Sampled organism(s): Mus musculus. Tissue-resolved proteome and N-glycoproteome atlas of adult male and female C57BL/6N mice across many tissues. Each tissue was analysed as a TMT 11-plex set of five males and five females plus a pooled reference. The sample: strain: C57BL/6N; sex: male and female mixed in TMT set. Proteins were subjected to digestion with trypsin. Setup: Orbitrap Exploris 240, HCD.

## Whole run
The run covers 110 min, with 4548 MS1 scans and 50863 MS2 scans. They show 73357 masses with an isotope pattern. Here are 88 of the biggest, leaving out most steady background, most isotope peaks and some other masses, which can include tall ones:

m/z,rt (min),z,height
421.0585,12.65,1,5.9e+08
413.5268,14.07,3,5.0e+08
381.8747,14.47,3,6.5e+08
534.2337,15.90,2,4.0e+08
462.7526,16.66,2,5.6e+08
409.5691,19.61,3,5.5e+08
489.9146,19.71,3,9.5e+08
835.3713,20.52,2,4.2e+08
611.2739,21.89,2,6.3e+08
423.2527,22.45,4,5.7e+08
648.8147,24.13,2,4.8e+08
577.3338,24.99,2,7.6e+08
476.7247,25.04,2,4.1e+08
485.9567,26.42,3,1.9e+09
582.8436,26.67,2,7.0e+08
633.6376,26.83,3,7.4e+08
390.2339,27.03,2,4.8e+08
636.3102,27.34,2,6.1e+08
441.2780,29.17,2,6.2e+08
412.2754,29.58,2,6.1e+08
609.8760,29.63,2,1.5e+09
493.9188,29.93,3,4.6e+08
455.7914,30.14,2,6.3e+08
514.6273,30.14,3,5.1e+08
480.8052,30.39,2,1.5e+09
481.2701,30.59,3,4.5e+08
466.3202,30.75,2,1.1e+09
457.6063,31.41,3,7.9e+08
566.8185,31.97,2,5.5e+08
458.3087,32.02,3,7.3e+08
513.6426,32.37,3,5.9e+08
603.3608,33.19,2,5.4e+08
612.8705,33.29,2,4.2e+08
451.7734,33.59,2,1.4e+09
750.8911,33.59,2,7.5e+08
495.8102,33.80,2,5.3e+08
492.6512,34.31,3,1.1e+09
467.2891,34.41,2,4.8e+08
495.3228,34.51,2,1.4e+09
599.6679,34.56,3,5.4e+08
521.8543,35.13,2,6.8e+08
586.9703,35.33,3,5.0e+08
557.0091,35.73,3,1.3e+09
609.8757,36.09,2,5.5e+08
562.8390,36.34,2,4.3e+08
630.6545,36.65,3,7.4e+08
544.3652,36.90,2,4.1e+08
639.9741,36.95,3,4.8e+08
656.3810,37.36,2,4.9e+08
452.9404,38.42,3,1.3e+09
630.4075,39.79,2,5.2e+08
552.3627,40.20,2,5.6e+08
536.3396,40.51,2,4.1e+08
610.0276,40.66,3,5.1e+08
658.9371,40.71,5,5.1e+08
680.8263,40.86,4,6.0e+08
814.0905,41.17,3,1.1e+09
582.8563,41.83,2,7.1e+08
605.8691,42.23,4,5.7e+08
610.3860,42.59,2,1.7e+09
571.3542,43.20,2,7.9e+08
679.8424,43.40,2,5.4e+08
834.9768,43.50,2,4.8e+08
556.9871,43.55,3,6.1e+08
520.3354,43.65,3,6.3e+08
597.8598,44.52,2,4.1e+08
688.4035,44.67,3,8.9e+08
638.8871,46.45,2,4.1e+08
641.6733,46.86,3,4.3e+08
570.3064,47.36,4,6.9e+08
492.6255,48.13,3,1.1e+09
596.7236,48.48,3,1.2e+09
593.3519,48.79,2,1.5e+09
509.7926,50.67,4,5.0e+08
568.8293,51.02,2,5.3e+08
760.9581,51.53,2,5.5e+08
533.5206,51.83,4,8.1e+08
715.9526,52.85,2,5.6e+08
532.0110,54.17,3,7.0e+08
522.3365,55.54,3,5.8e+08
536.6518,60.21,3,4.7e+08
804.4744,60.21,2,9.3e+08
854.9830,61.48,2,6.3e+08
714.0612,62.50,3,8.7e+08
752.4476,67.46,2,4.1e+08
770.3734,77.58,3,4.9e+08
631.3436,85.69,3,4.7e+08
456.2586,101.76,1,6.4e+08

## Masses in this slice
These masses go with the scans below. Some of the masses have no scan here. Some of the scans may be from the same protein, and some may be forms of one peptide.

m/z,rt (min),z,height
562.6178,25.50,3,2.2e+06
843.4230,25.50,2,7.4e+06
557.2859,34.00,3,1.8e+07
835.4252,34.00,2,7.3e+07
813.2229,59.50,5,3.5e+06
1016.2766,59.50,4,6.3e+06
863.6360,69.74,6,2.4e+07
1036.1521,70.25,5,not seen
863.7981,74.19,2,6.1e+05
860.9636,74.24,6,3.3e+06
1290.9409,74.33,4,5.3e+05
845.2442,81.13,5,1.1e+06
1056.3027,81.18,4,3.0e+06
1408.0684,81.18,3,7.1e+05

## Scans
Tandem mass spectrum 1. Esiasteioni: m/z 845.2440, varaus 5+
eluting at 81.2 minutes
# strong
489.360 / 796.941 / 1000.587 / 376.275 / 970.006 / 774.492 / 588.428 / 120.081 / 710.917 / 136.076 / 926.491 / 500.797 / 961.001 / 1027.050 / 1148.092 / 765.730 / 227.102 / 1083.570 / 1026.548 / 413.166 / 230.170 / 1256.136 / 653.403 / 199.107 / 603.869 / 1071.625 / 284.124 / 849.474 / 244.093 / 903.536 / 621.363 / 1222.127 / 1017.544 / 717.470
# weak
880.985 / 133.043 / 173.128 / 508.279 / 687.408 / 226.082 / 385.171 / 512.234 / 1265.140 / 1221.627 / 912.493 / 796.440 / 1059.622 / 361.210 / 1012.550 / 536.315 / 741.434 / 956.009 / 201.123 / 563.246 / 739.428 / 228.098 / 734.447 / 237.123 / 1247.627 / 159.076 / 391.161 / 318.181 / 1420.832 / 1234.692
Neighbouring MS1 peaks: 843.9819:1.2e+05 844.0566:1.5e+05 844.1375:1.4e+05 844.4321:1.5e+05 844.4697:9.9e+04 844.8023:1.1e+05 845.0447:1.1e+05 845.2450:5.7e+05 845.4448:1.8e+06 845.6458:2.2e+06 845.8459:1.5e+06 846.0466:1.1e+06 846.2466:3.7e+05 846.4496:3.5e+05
Ion assignments:
ion	m/z
y1	376.275
y2	489.360
y3	588.428
y4	717.470
y5	774.492
y6	903.536
y7	1000.587
y7²⁺	500.797
y8	1071.625
y8²⁺	536.315
y9	1234.692
b1	361.210
b2	508.279
b3	621.363
b4	734.447
b5	849.474
b6²⁺	603.869
b7²⁺	653.403
b8	1420.832
b8²⁺	710.917
b9²⁺	739.428
b10²⁺	796.941
b12²⁺	926.491
b13²⁺	970.006
b14²⁺	1026.548
b15²⁺	1083.570
b16²⁺	1148.092
b17²⁺	1221.627
b18²⁺	1265.140
y16-NH3²⁺	956.009
b13-H2O²⁺	961.001
b14-H2O²⁺	1017.544
b18-H2O²⁺	1256.136
int TG	159.076
int SL-CO	173.128
int PE-CO	199.107
int SL	201.123
int NE-H2O	226.082
int PE	227.102
int NE	244.093
int PEG	284.124
int NEF	391.161
int PEGE	413.166
int PEGEV	512.234
imm(F)	120.081
imm(C(cam))	133.043
imm(Y)	136.076
whole tag	230.170
b14²⁺ 13C	1027.050
b17²⁺ 13C	1222.127
Plausible peptides:
- (tmt)-MFIIDK(tmt)VDGDVC(cam)SLNEFSITGSTYAPEGEVLK(tmt) (prob. 99%)

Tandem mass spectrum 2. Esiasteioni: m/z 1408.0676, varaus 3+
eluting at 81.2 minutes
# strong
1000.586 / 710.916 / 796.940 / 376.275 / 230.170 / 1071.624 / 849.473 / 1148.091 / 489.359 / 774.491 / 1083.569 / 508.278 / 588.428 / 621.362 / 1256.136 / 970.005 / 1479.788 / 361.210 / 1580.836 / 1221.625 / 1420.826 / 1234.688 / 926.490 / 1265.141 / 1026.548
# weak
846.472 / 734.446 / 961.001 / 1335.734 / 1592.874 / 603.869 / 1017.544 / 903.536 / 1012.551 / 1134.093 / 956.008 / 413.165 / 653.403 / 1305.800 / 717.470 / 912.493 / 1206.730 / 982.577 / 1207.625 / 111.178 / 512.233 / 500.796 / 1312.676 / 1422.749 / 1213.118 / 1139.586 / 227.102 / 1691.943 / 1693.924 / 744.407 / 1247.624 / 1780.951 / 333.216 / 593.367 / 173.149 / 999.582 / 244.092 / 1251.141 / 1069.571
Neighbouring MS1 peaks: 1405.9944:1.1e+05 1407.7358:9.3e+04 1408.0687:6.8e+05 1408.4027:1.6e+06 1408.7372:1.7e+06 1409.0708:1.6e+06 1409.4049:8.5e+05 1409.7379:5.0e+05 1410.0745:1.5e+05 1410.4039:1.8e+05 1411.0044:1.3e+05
Same neutral mass as scan 1, in a different charge state and at about the same time. The peaks in common include scan 1's y3, y4, y5, y6, y7, y7²⁺, y8 and y9.
Ion assignments:
ion	m/z
y1	376.275
y2	489.359
y3	588.428
y4	717.470
y5	774.491
y6	903.536
y7	1000.586
y7²⁺	500.796
y8	1071.624
y9	1234.688
y10	1335.734
y12	1479.788
y13	1580.836
y14	1693.924
y15	1780.951
b1	361.210
b2	508.278
b3	621.362
b4	734.446
b5	849.473
b6	1206.730
b6²⁺	603.869
b7	1305.800
b7²⁺	653.403
b8	1420.826
b8²⁺	710.916
b10	1592.874
b10²⁺	796.940
b11	1691.943
b11²⁺	846.472
b12²⁺	926.490
b13²⁺	970.005
b14²⁺	1026.548
b15²⁺	1083.569
b16²⁺	1148.091
b17²⁺	1221.625
b18²⁺	1265.141
y7-H2O	982.577
y16-NH3²⁺	956.008
y19-NH3²⁺	1134.093
b13-H2O²⁺	961.001
b14-H2O²⁺	1017.544
b16-NH3²⁺	1139.586
b17-NH3²⁺	1213.118
b18-H2O²⁺	1256.136
b19-H2O²⁺	1312.676
a1	333.216
a3	593.367
int PE	227.102
int NE	244.092
int PEGE	413.165
int PEGEV	512.233
whole tag	230.170
Plausible peptides:
- (tmt)-MFIIDK(tmt)VDGDVC(cam)SLNEFSITGSTYAPEGEVLK(tmt) (prob. 99%)

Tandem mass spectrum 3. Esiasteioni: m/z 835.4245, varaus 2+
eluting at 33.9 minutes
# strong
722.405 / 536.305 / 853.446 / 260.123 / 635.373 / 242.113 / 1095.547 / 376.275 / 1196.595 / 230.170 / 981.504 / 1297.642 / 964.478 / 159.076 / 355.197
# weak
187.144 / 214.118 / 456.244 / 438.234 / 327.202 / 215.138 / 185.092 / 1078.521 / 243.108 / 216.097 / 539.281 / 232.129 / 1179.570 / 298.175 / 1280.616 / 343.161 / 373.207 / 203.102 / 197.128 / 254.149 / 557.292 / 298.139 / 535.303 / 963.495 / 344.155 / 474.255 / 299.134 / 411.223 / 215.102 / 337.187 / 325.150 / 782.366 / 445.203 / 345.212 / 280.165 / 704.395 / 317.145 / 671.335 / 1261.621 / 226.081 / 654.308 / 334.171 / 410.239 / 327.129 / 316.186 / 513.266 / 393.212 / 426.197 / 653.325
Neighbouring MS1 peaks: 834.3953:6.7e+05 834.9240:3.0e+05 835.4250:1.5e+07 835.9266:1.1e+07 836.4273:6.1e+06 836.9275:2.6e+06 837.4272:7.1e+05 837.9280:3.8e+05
Ion assignments:
ion	m/z
y1	376.275
y2	536.305
y3	635.373
y4	722.405
y5	853.446
y6	981.504
y7	1095.547
y8	1196.595
y9	1297.642
b2	159.076
b3	260.123
b4	373.207
b5	474.255
y4-H2O	704.395
y6-H2O	963.495
y6-NH3	964.478
y7-NH3	1078.521
y8-NH3	1179.570
y9-NH3	1280.616
b3-H2O	242.113
b4-H2O	355.197
b5-H2O	456.244
b6-H2O	557.292
b7-H2O	671.335
a3	232.129
a4	345.212
int TT-H2O	185.092
int TL-CO	187.144
int TL-H2O	197.128
int TT	203.102
int TL	215.138
int TN	216.097
int NQ	243.108
int TLT-H2O	298.175
int TTN-H2O	299.134
int TLT	316.186
int TTN	317.145
int TNQ	344.155
int TTNQ	445.203
whole tag	230.170
Plausible peptides:
- TGTLTTNQMSVC(cam)K(tmt) (prob. 99%)

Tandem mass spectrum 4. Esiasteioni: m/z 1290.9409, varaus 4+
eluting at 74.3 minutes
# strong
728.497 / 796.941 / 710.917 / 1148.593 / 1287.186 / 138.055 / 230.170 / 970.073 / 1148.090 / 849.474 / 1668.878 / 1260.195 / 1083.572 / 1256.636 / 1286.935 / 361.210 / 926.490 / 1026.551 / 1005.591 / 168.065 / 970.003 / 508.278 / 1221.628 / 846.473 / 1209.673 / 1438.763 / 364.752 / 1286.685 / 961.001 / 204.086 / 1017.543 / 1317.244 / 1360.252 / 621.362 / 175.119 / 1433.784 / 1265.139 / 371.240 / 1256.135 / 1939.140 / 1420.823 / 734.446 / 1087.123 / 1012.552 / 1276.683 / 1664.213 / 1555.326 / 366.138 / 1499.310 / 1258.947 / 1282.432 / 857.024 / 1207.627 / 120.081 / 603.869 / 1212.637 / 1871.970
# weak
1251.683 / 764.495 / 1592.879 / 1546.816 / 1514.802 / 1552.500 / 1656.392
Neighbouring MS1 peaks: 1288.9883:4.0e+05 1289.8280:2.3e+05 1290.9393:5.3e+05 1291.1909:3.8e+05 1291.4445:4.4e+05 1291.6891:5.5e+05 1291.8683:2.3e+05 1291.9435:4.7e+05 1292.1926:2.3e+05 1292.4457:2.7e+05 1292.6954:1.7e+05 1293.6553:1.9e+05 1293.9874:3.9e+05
Relative to scan 1, the neutral mass is about 938.55 Da heavier. The peaks in common include that scan's b10²⁺, b12²⁺, b13²⁺, b14²⁺, b15²⁺, b16²⁺, b17²⁺ and b18²⁺. Moved by the same mass, divided by the ion's charge: that scan's y7 to 1939.140 (y13 here), y7²⁺ to 970.073 (y13²⁺ here), y8²⁺ to 1005.591 (y14²⁺ here).
Ion assignments:
ion	m/z
y1	175.119
y3	371.240
y4	728.497
y4²⁺	364.752
y11²⁺	857.024
y13	1939.140
y13²⁺	970.073
y14²⁺	1005.591
y15²⁺	1087.123
y18²⁺	1209.673
y19²⁺	1260.195
y21²⁺	1360.252
y22²⁺	1433.784
y24²⁺	1555.326
b1	361.210
b2	508.278
b3	621.362
b4	734.446
b5	849.474
b6²⁺	603.869
b8	1420.823
b8²⁺	710.917
b10	1592.879
b10²⁺	796.941
b11²⁺	846.473
b12²⁺	926.490
b13²⁺	970.003
b14²⁺	1026.551
b15²⁺	1083.572
b16²⁺	1148.090
b17²⁺	1221.628
b18²⁺	1265.139
y19-NH3²⁺	1251.683
y24-NH3²⁺	1546.816
b13-H2O²⁺	961.001
b14-H2O²⁺	1017.543
b18-H2O²⁺	1256.135
b18-NH3²⁺	1256.636
precursor-NH3⁴⁺	1286.685
imm(F)	120.081
whole tag	230.170
b16²⁺ 13C	1148.593
precursor-NH3⁴⁺ 13C	1286.935
precursor-NH3⁴⁺ 13C2	1287.186
Plausible peptides:
- (tmt)-MFIIDK(tmt)VDGDVC(cam)SLNEFSITGSTYAPEGEVLK(tmt)NDK(tmt)PVR (prob. 99%)

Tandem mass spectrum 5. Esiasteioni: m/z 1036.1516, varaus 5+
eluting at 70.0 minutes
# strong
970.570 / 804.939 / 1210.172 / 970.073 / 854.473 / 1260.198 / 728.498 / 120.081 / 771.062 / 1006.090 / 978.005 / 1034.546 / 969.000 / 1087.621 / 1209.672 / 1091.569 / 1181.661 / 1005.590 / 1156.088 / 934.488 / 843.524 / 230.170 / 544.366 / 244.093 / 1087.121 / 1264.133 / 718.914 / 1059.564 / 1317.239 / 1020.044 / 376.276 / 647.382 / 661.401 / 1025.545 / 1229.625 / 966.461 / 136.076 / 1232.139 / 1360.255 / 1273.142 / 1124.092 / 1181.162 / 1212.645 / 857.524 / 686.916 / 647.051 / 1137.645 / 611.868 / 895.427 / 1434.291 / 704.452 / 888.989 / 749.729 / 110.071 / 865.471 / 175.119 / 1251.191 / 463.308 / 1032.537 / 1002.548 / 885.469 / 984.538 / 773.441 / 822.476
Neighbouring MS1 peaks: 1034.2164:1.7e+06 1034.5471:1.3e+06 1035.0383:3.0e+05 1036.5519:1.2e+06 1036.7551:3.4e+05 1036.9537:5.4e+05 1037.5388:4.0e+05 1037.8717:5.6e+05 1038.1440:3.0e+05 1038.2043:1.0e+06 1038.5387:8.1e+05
Compared with scan 4, this peptide measures about 15.99 Da heavier. Shared peaks include scan 4's y1, y4, y13²⁺, y14²⁺, y15²⁺, y18²⁺, y19²⁺ and y21²⁺. Moved by the same mass, divided by the ion's charge: scan 4's b5 to 865.471, b6²⁺ to 611.868, b8²⁺ to 718.914, b10²⁺ to 804.939, b11²⁺ to 854.473.
Ion assignments:
ion	m/z
y1	175.119
y4	728.498
y5	843.524
y13²⁺	970.073
y13³⁺	647.051
y14²⁺	1005.590
y15²⁺	1087.121
y16²⁺	1137.645
y17²⁺	1181.162
y18²⁺	1209.672
y19²⁺	1260.198
y21²⁺	1360.255
b5	865.471
b6²⁺	611.868
b7²⁺	661.401
b8²⁺	718.914
b10²⁺	804.939
b11²⁺	854.473
b12²⁺	934.488
b13²⁺	978.005
b14²⁺	1034.546
b15²⁺	1091.569
b16²⁺	1156.088
b17²⁺	1229.625
b18²⁺	1273.142
y19-H2O²⁺	1251.191
b13-H2O²⁺	969.000
b14-H2O²⁺	1025.545
b18-H2O²⁺	1264.133
int NE	244.093
imm(F)	120.081
imm(Y)	136.076
whole tag	230.170
y13³⁺ 13C	647.382
y13²⁺ 13C	970.570
y14²⁺ 13C	1006.090
y15²⁺ 13C	1087.621
y17²⁺ 13C	1181.661
y18²⁺ 13C	1210.172
Plausible peptides:
- (tmt)-M(ox)FIIDK(tmt)VDGDVC(cam)SLNEFSITGSTYAPEGEVLK(tmt)NDK(tmt)PVR (prob. 99%)

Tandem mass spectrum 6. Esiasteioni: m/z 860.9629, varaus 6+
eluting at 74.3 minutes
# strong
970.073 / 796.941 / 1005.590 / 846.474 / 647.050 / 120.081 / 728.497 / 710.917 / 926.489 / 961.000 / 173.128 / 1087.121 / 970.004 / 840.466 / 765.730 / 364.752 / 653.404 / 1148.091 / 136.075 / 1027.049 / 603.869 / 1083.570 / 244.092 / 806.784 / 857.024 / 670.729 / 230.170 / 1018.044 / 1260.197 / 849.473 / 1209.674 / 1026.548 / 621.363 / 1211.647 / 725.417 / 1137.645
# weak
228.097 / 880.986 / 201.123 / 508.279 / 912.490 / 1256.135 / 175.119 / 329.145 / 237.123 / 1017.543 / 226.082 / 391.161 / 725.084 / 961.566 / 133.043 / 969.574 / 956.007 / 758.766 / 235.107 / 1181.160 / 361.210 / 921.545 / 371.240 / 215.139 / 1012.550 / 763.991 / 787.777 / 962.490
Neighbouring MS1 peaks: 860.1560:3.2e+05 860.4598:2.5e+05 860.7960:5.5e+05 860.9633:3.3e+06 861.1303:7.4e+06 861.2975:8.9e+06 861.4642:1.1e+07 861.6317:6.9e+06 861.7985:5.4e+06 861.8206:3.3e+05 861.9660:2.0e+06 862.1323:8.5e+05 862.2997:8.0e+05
Same neutral mass as scan 4, in a different charge state and at about the same time. The peaks in common include scan 4's y4, y4²⁺, y11²⁺, y13²⁺, y14²⁺, y15²⁺, y18²⁺ and y19²⁺.
Ion assignments:
ion	m/z
y1	175.119
y3	371.240
y4	728.497
y4²⁺	364.752
y9²⁺	763.991
y11²⁺	857.024
y12²⁺	921.545
y13²⁺	970.073
y13³⁺	647.050
y14²⁺	1005.590
y14³⁺	670.729
y15²⁺	1087.121
y15³⁺	725.084
y16²⁺	1137.645
y16³⁺	758.766
y17²⁺	1181.160
y17³⁺	787.777
y18²⁺	1209.674
y18³⁺	806.784
y19²⁺	1260.197
y19³⁺	840.466
b1	361.210
b2	508.279
b3	621.363
b5	849.473
b6²⁺	603.869
b7²⁺	653.404
b8²⁺	710.917
b10²⁺	796.941
b11²⁺	846.474
b12²⁺	926.489
b13²⁺	970.004
b14²⁺	1026.548
b15²⁺	1083.570
b16²⁺	1148.091
y13-NH3²⁺	961.566
b13-H2O²⁺	961.000
b14-H2O²⁺	1017.543
b14-NH3²⁺	1018.044
b18-H2O²⁺	1256.135
int SL-CO	173.128
int SL	201.123
int IT	215.139
int NE-H2O	226.082
int FS	235.107
int NE	244.092
int NEF	391.161
imm(F)	120.081
imm(C(cam))	133.043
imm(Y)	136.075
whole tag	230.170
y15³⁺ 13C	725.417
b14²⁺ 13C	1027.049
Plausible peptides:
- (tmt)-MFIIDK(tmt)VDGDVC(cam)SLNEFSITGSTYAPEGEVLK(tmt)NDK(tmt)PVR (prob. 99%)

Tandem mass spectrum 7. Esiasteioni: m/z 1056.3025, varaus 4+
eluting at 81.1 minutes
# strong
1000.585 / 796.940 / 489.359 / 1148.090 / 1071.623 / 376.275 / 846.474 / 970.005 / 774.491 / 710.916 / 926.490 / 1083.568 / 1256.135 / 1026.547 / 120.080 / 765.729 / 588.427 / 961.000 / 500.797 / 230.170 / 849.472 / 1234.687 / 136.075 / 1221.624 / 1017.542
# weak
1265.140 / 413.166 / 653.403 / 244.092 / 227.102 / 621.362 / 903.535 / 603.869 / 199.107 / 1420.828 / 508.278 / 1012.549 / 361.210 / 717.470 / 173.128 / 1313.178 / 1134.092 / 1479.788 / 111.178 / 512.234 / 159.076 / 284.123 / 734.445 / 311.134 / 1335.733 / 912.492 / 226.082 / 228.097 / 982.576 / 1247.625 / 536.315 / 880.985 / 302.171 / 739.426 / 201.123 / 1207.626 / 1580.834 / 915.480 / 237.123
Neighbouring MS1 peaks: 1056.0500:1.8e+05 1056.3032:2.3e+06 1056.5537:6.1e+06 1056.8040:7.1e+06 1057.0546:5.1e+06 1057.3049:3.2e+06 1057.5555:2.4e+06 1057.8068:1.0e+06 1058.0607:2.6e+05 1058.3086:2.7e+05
Same neutral mass as scan 2, in a different charge state and at about the same time. The peaks in common include scan 2's y6, y7, y7²⁺, y8, y9, y10, y12 and y13.
Ion assignments:
ion	m/z
y1	376.275
y2	489.359
y3	588.427
y4	717.470
y5	774.491
y6	903.535
y7	1000.585
y7²⁺	500.797
y8	1071.623
y8²⁺	536.315
y9	1234.687
y10	1335.733
y12	1479.788
y13	1580.834
b1	361.210
b2	508.278
b3	621.362
b4	734.445
b5	849.472
b6²⁺	603.869
b7²⁺	653.403
b8	1420.828
b8²⁺	710.916
b9²⁺	739.426
b10²⁺	796.940
b11²⁺	846.474
b12²⁺	926.490
b13²⁺	970.005
b14²⁺	1026.547
b15²⁺	1083.568
b16²⁺	1148.090
b17²⁺	1221.624
b18²⁺	1265.140
y7-H2O	982.576
y19-NH3²⁺	1134.092
b13-H2O²⁺	961.000
b14-H2O²⁺	1017.542
b18-H2O²⁺	1256.135
b19-NH3²⁺	1313.178
int TG	159.076
int SL-CO	173.128
int PE-CO	199.107
int SL	201.123
int NE-H2O	226.082
int PE	227.102
int NE	244.092
int PEG	284.123
int SIT	302.171
int PEGE	413.166
int PEGEV	512.234
imm(F)	120.080
imm(Y)	136.075
whole tag	230.170
Plausible peptides:
- (tmt)-MFIIDK(tmt)VDGDVC(cam)SLNEFSITGSTYAPEGEVLK(tmt) (prob. 99%)

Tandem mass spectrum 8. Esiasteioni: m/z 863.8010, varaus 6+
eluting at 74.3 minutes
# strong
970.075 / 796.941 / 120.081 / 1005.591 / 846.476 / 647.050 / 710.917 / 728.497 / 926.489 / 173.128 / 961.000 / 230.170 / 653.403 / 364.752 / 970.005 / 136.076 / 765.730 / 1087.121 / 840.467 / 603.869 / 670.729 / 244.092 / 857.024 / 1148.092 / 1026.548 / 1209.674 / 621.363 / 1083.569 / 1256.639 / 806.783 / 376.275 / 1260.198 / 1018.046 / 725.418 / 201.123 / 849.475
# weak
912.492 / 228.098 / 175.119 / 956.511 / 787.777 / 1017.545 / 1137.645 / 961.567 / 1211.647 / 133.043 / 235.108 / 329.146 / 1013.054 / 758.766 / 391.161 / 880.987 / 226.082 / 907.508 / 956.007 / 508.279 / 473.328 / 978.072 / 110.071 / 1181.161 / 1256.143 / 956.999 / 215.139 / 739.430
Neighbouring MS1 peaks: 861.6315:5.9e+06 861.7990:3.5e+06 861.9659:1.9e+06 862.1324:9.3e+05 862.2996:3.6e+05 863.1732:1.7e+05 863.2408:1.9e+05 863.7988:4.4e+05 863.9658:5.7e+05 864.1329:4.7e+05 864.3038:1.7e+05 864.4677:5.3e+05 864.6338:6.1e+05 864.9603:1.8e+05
Ion assignments:
ion	m/z
y1	175.119
y4	728.497
y4²⁺	364.752
y11²⁺	857.024
y13²⁺	978.072
b2	508.279
b3	621.363
b5	849.475
b6²⁺	603.869
b7²⁺	653.403
b8²⁺	710.917
b9²⁺	739.430
b10²⁺	796.941
b11²⁺	846.476
b12²⁺	926.489
b13²⁺	970.005
b14²⁺	1026.548
b15²⁺	1083.569
b16²⁺	1148.092
b13-H2O²⁺	961.000
b14-H2O²⁺	1017.545
b18-H2O²⁺	1256.143
b18-NH3²⁺	1256.639
int SL-CO	173.128
int SL	201.123
int IT	215.139
int NE-H2O	226.082
int FS	235.108
int NE	244.092
int NEF	391.161
imm(F)	120.081
imm(C(cam))	133.043
imm(Y)	136.076
whole tag	230.170
b14-H2O²⁺ 13C	1018.046
Plausible peptides:
- (tmt)-MFIIDK(tmt)VDGDVC(cam)SLNEFSITGSTYAP(ox)EGEVLK(tmt)NDK(tmt)PVR at M+1 (prob. 90%)

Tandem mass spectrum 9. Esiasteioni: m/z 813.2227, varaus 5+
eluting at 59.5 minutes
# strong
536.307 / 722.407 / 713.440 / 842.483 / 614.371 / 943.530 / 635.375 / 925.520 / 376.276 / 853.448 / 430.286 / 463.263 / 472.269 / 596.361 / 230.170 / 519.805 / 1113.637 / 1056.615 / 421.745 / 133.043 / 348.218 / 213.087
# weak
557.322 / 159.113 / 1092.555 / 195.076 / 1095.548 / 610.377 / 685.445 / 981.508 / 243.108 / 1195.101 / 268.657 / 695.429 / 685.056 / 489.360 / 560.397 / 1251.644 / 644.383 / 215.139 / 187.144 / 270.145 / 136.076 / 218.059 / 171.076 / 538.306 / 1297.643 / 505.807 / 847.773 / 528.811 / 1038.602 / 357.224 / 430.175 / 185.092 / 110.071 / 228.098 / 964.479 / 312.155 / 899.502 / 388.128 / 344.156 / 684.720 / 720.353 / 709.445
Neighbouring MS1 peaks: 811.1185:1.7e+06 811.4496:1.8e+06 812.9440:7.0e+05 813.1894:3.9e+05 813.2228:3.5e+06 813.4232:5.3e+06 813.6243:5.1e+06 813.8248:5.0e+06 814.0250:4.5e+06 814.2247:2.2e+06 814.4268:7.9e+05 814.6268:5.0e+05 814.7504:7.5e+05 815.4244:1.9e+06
Against scan 3, this peptide measures about 2392.24 Da heavier. Shared peaks include scan 3's y1, y2, y3, y4, y5, y6, y7 and y9.
Ion assignments:
ion	m/z
y1	376.276
y2	536.307
y2²⁺	268.657
y3	635.375
y4	722.407
y5	853.448
y6	981.508
y7	1095.548
y9	1297.643
y17²⁺	1195.101
y18²⁺	1251.644
b2	430.286
b4	614.371
b5	713.440
b6	842.483
b7	943.530
b8	1056.615
b9	1113.637
y6-NH3	964.479
b4-H2O	596.361
b5-H2O	695.429
b7-H2O	925.520
b8-H2O	1038.602
a5	685.445
int PS	185.092
int TL-CO	187.144
int TL	215.139
int GC(cam)	218.059
int NQ	243.108
int TNQ	344.156
int C(cam)SDK(tmt)	720.353
imm(C(cam))	133.043
whole tag	230.170
Plausible peptides:
- (tmt)-SLPSVETLGC(cam)TSVIC(cam)SDK(tmt)TGTLTTNQMSVC(cam)K(tmt) (prob. 99%)

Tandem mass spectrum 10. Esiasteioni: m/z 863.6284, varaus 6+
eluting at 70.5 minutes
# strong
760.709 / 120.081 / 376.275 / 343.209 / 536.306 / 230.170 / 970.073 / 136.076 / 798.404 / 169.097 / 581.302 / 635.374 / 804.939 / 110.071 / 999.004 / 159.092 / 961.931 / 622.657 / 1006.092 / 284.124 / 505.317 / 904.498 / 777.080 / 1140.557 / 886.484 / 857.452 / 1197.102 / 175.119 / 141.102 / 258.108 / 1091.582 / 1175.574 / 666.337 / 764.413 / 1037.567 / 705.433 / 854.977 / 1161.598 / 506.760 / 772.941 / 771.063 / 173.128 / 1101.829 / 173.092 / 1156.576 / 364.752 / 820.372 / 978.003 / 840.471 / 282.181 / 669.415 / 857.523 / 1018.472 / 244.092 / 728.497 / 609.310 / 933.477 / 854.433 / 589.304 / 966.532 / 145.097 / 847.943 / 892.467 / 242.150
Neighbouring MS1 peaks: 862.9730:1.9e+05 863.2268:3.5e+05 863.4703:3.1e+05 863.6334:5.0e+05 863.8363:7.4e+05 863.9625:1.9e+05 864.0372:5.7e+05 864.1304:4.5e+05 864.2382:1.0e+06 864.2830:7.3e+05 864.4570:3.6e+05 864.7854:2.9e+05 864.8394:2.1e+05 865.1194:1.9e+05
The same neutral mass as scan 5, in a different charge state and at about the same time. The peaks in common include scan 5's b10²⁺, b13²⁺, y1, y4 and y13²⁺.
Ion assignments:
ion	m/z
y1	175.119
y4	728.497
y4²⁺	364.752
y13²⁺	970.073
y19³⁺	840.471
b10²⁺	804.939
b13²⁺	978.003
imm(F)	120.081
imm(Y)	136.076
whole tag	230.170
Plausible peptides:
- (tmt)-M(ox)FIIDK(tmt)VDGDVC(cam)SLNEFSITGSTYAPEGEVLK(tmt)NDK(tmt)PVR (prob. 60%)

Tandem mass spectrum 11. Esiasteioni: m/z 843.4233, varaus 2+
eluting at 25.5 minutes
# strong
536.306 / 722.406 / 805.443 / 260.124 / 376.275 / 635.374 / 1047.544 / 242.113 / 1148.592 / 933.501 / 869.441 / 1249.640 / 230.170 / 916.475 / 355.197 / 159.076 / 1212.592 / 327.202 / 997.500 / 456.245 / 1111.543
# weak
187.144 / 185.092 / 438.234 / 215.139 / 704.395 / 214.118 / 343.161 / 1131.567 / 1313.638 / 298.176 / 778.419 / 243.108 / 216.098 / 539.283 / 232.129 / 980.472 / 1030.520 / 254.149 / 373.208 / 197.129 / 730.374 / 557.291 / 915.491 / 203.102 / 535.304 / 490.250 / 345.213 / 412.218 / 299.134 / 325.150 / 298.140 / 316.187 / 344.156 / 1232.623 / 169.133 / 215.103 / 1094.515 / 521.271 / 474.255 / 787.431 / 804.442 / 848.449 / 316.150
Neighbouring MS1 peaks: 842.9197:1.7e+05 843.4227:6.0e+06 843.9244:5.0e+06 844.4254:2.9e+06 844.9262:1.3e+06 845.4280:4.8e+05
Relative to scan 3, the neutral mass is about 16.00 Da heavier. Recurring here: that scan's b2, b3, b4, b5, y1, y2, y3 and y4. Moved by the same mass: scan 3's y5 to 869.441, y6 to 997.500, y7 to 1111.543, y8 to 1212.592, y9 to 1313.638.
Ion assignments:
ion	m/z
y1	376.275
y2	536.306
y3	635.374
y4	722.406
y5	869.441
y6	997.500
y7	1111.543
y8	1212.592
y9	1313.638
b2	159.076
b3	260.124
b4	373.208
b5	474.255
y4-H2O	704.395
y5-CH4SO	805.443
y6-CH4SO	933.501
y6-NH3	980.472
y6-H2O²⁺	490.250
y7-CH4SO	1047.544
y7-NH3	1094.515
y8-CH4SO	1148.592
y9-CH4SO	1249.640
b3-H2O	242.113
b4-H2O	355.197
b5-H2O	456.245
b6-H2O	557.291
a3	232.129
a4	345.213
int TT-H2O	185.092
int TL-CO	187.144
int TL-H2O	197.129
int TT	203.102
int TL	215.139
int TN	216.098
int NQ	243.108
int TLT-H2O	298.176
int TLT	316.187
int TNQ	344.156
whole tag	230.170
Plausible peptides:
- TGTLTTNQM(ox)SVC(cam)K(tmt) (prob. 99%)

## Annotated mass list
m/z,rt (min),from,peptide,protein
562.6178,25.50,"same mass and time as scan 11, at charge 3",TGTLTTNQM(ox)SVC(cam)K(tmt),Atp2a1
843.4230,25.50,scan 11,TGTLTTNQM(ox)SVC(cam)K(tmt),Atp2a1
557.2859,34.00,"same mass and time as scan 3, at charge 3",TGTLTTNQMSVC(cam)K(tmt),Atp2a1
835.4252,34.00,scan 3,TGTLTTNQMSVC(cam)K(tmt),Atp2a1
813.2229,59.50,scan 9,(tmt)-SLPSVETLGC(cam)TSVIC(cam)SDK(tmt)TGTLTTNQMSVC(cam)K(tmt),Atp2a1
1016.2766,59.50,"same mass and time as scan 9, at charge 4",(tmt)-SLPSVETLGC(cam)TSVIC(cam)SDK(tmt)TGTLTTNQMSVC(cam)K(tmt),Atp2a1
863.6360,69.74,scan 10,(tmt)-M(ox)FIIDK(tmt)VDGDVC(cam)SLNEFSITGSTYAPEGEVLK(tmt)NDK(tmt)PVR (uncertain),"Atp2a1, if the peptide is right"
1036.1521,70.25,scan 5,(tmt)-M(ox)FIIDK(tmt)VDGDVC(cam)SLNEFSITGSTYAPEGEVLK(tmt)NDK(tmt)PVR,Atp2a1
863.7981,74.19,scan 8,(tmt)-MFIIDK(tmt)VDGDVC(cam)SLNEFSITGSTYAP(ox)EGEVLK(tmt)NDK(tmt)PVR at M+1,Atp2a1
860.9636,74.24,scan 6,(tmt)-MFIIDK(tmt)VDGDVC(cam)SLNEFSITGSTYAPEGEVLK(tmt)NDK(tmt)PVR,Atp2a1
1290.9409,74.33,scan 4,(tmt)-MFIIDK(tmt)VDGDVC(cam)SLNEFSITGSTYAPEGEVLK(tmt)NDK(tmt)PVR,Atp2a1
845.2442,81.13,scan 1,(tmt)-MFIIDK(tmt)VDGDVC(cam)SLNEFSITGSTYAPEGEVLK(tmt),Atp2a1
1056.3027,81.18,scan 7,(tmt)-MFIIDK(tmt)VDGDVC(cam)SLNEFSITGSTYAPEGEVLK(tmt),Atp2a1
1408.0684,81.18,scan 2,(tmt)-MFIIDK(tmt)VDGDVC(cam)SLNEFSITGSTYAPEGEVLK(tmt),Atp2a1

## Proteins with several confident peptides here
- Scans 1, 2, 3, 4, 5, 6, 7, 8, 9 and 11: 4 peptides of Sarcoplasmic/endoplasmic reticulum calcium ATPase 1 (Atp2a1, Q8R429). These scans cover residues 335-403 of its 994 residues. Scan 10 may belong here too.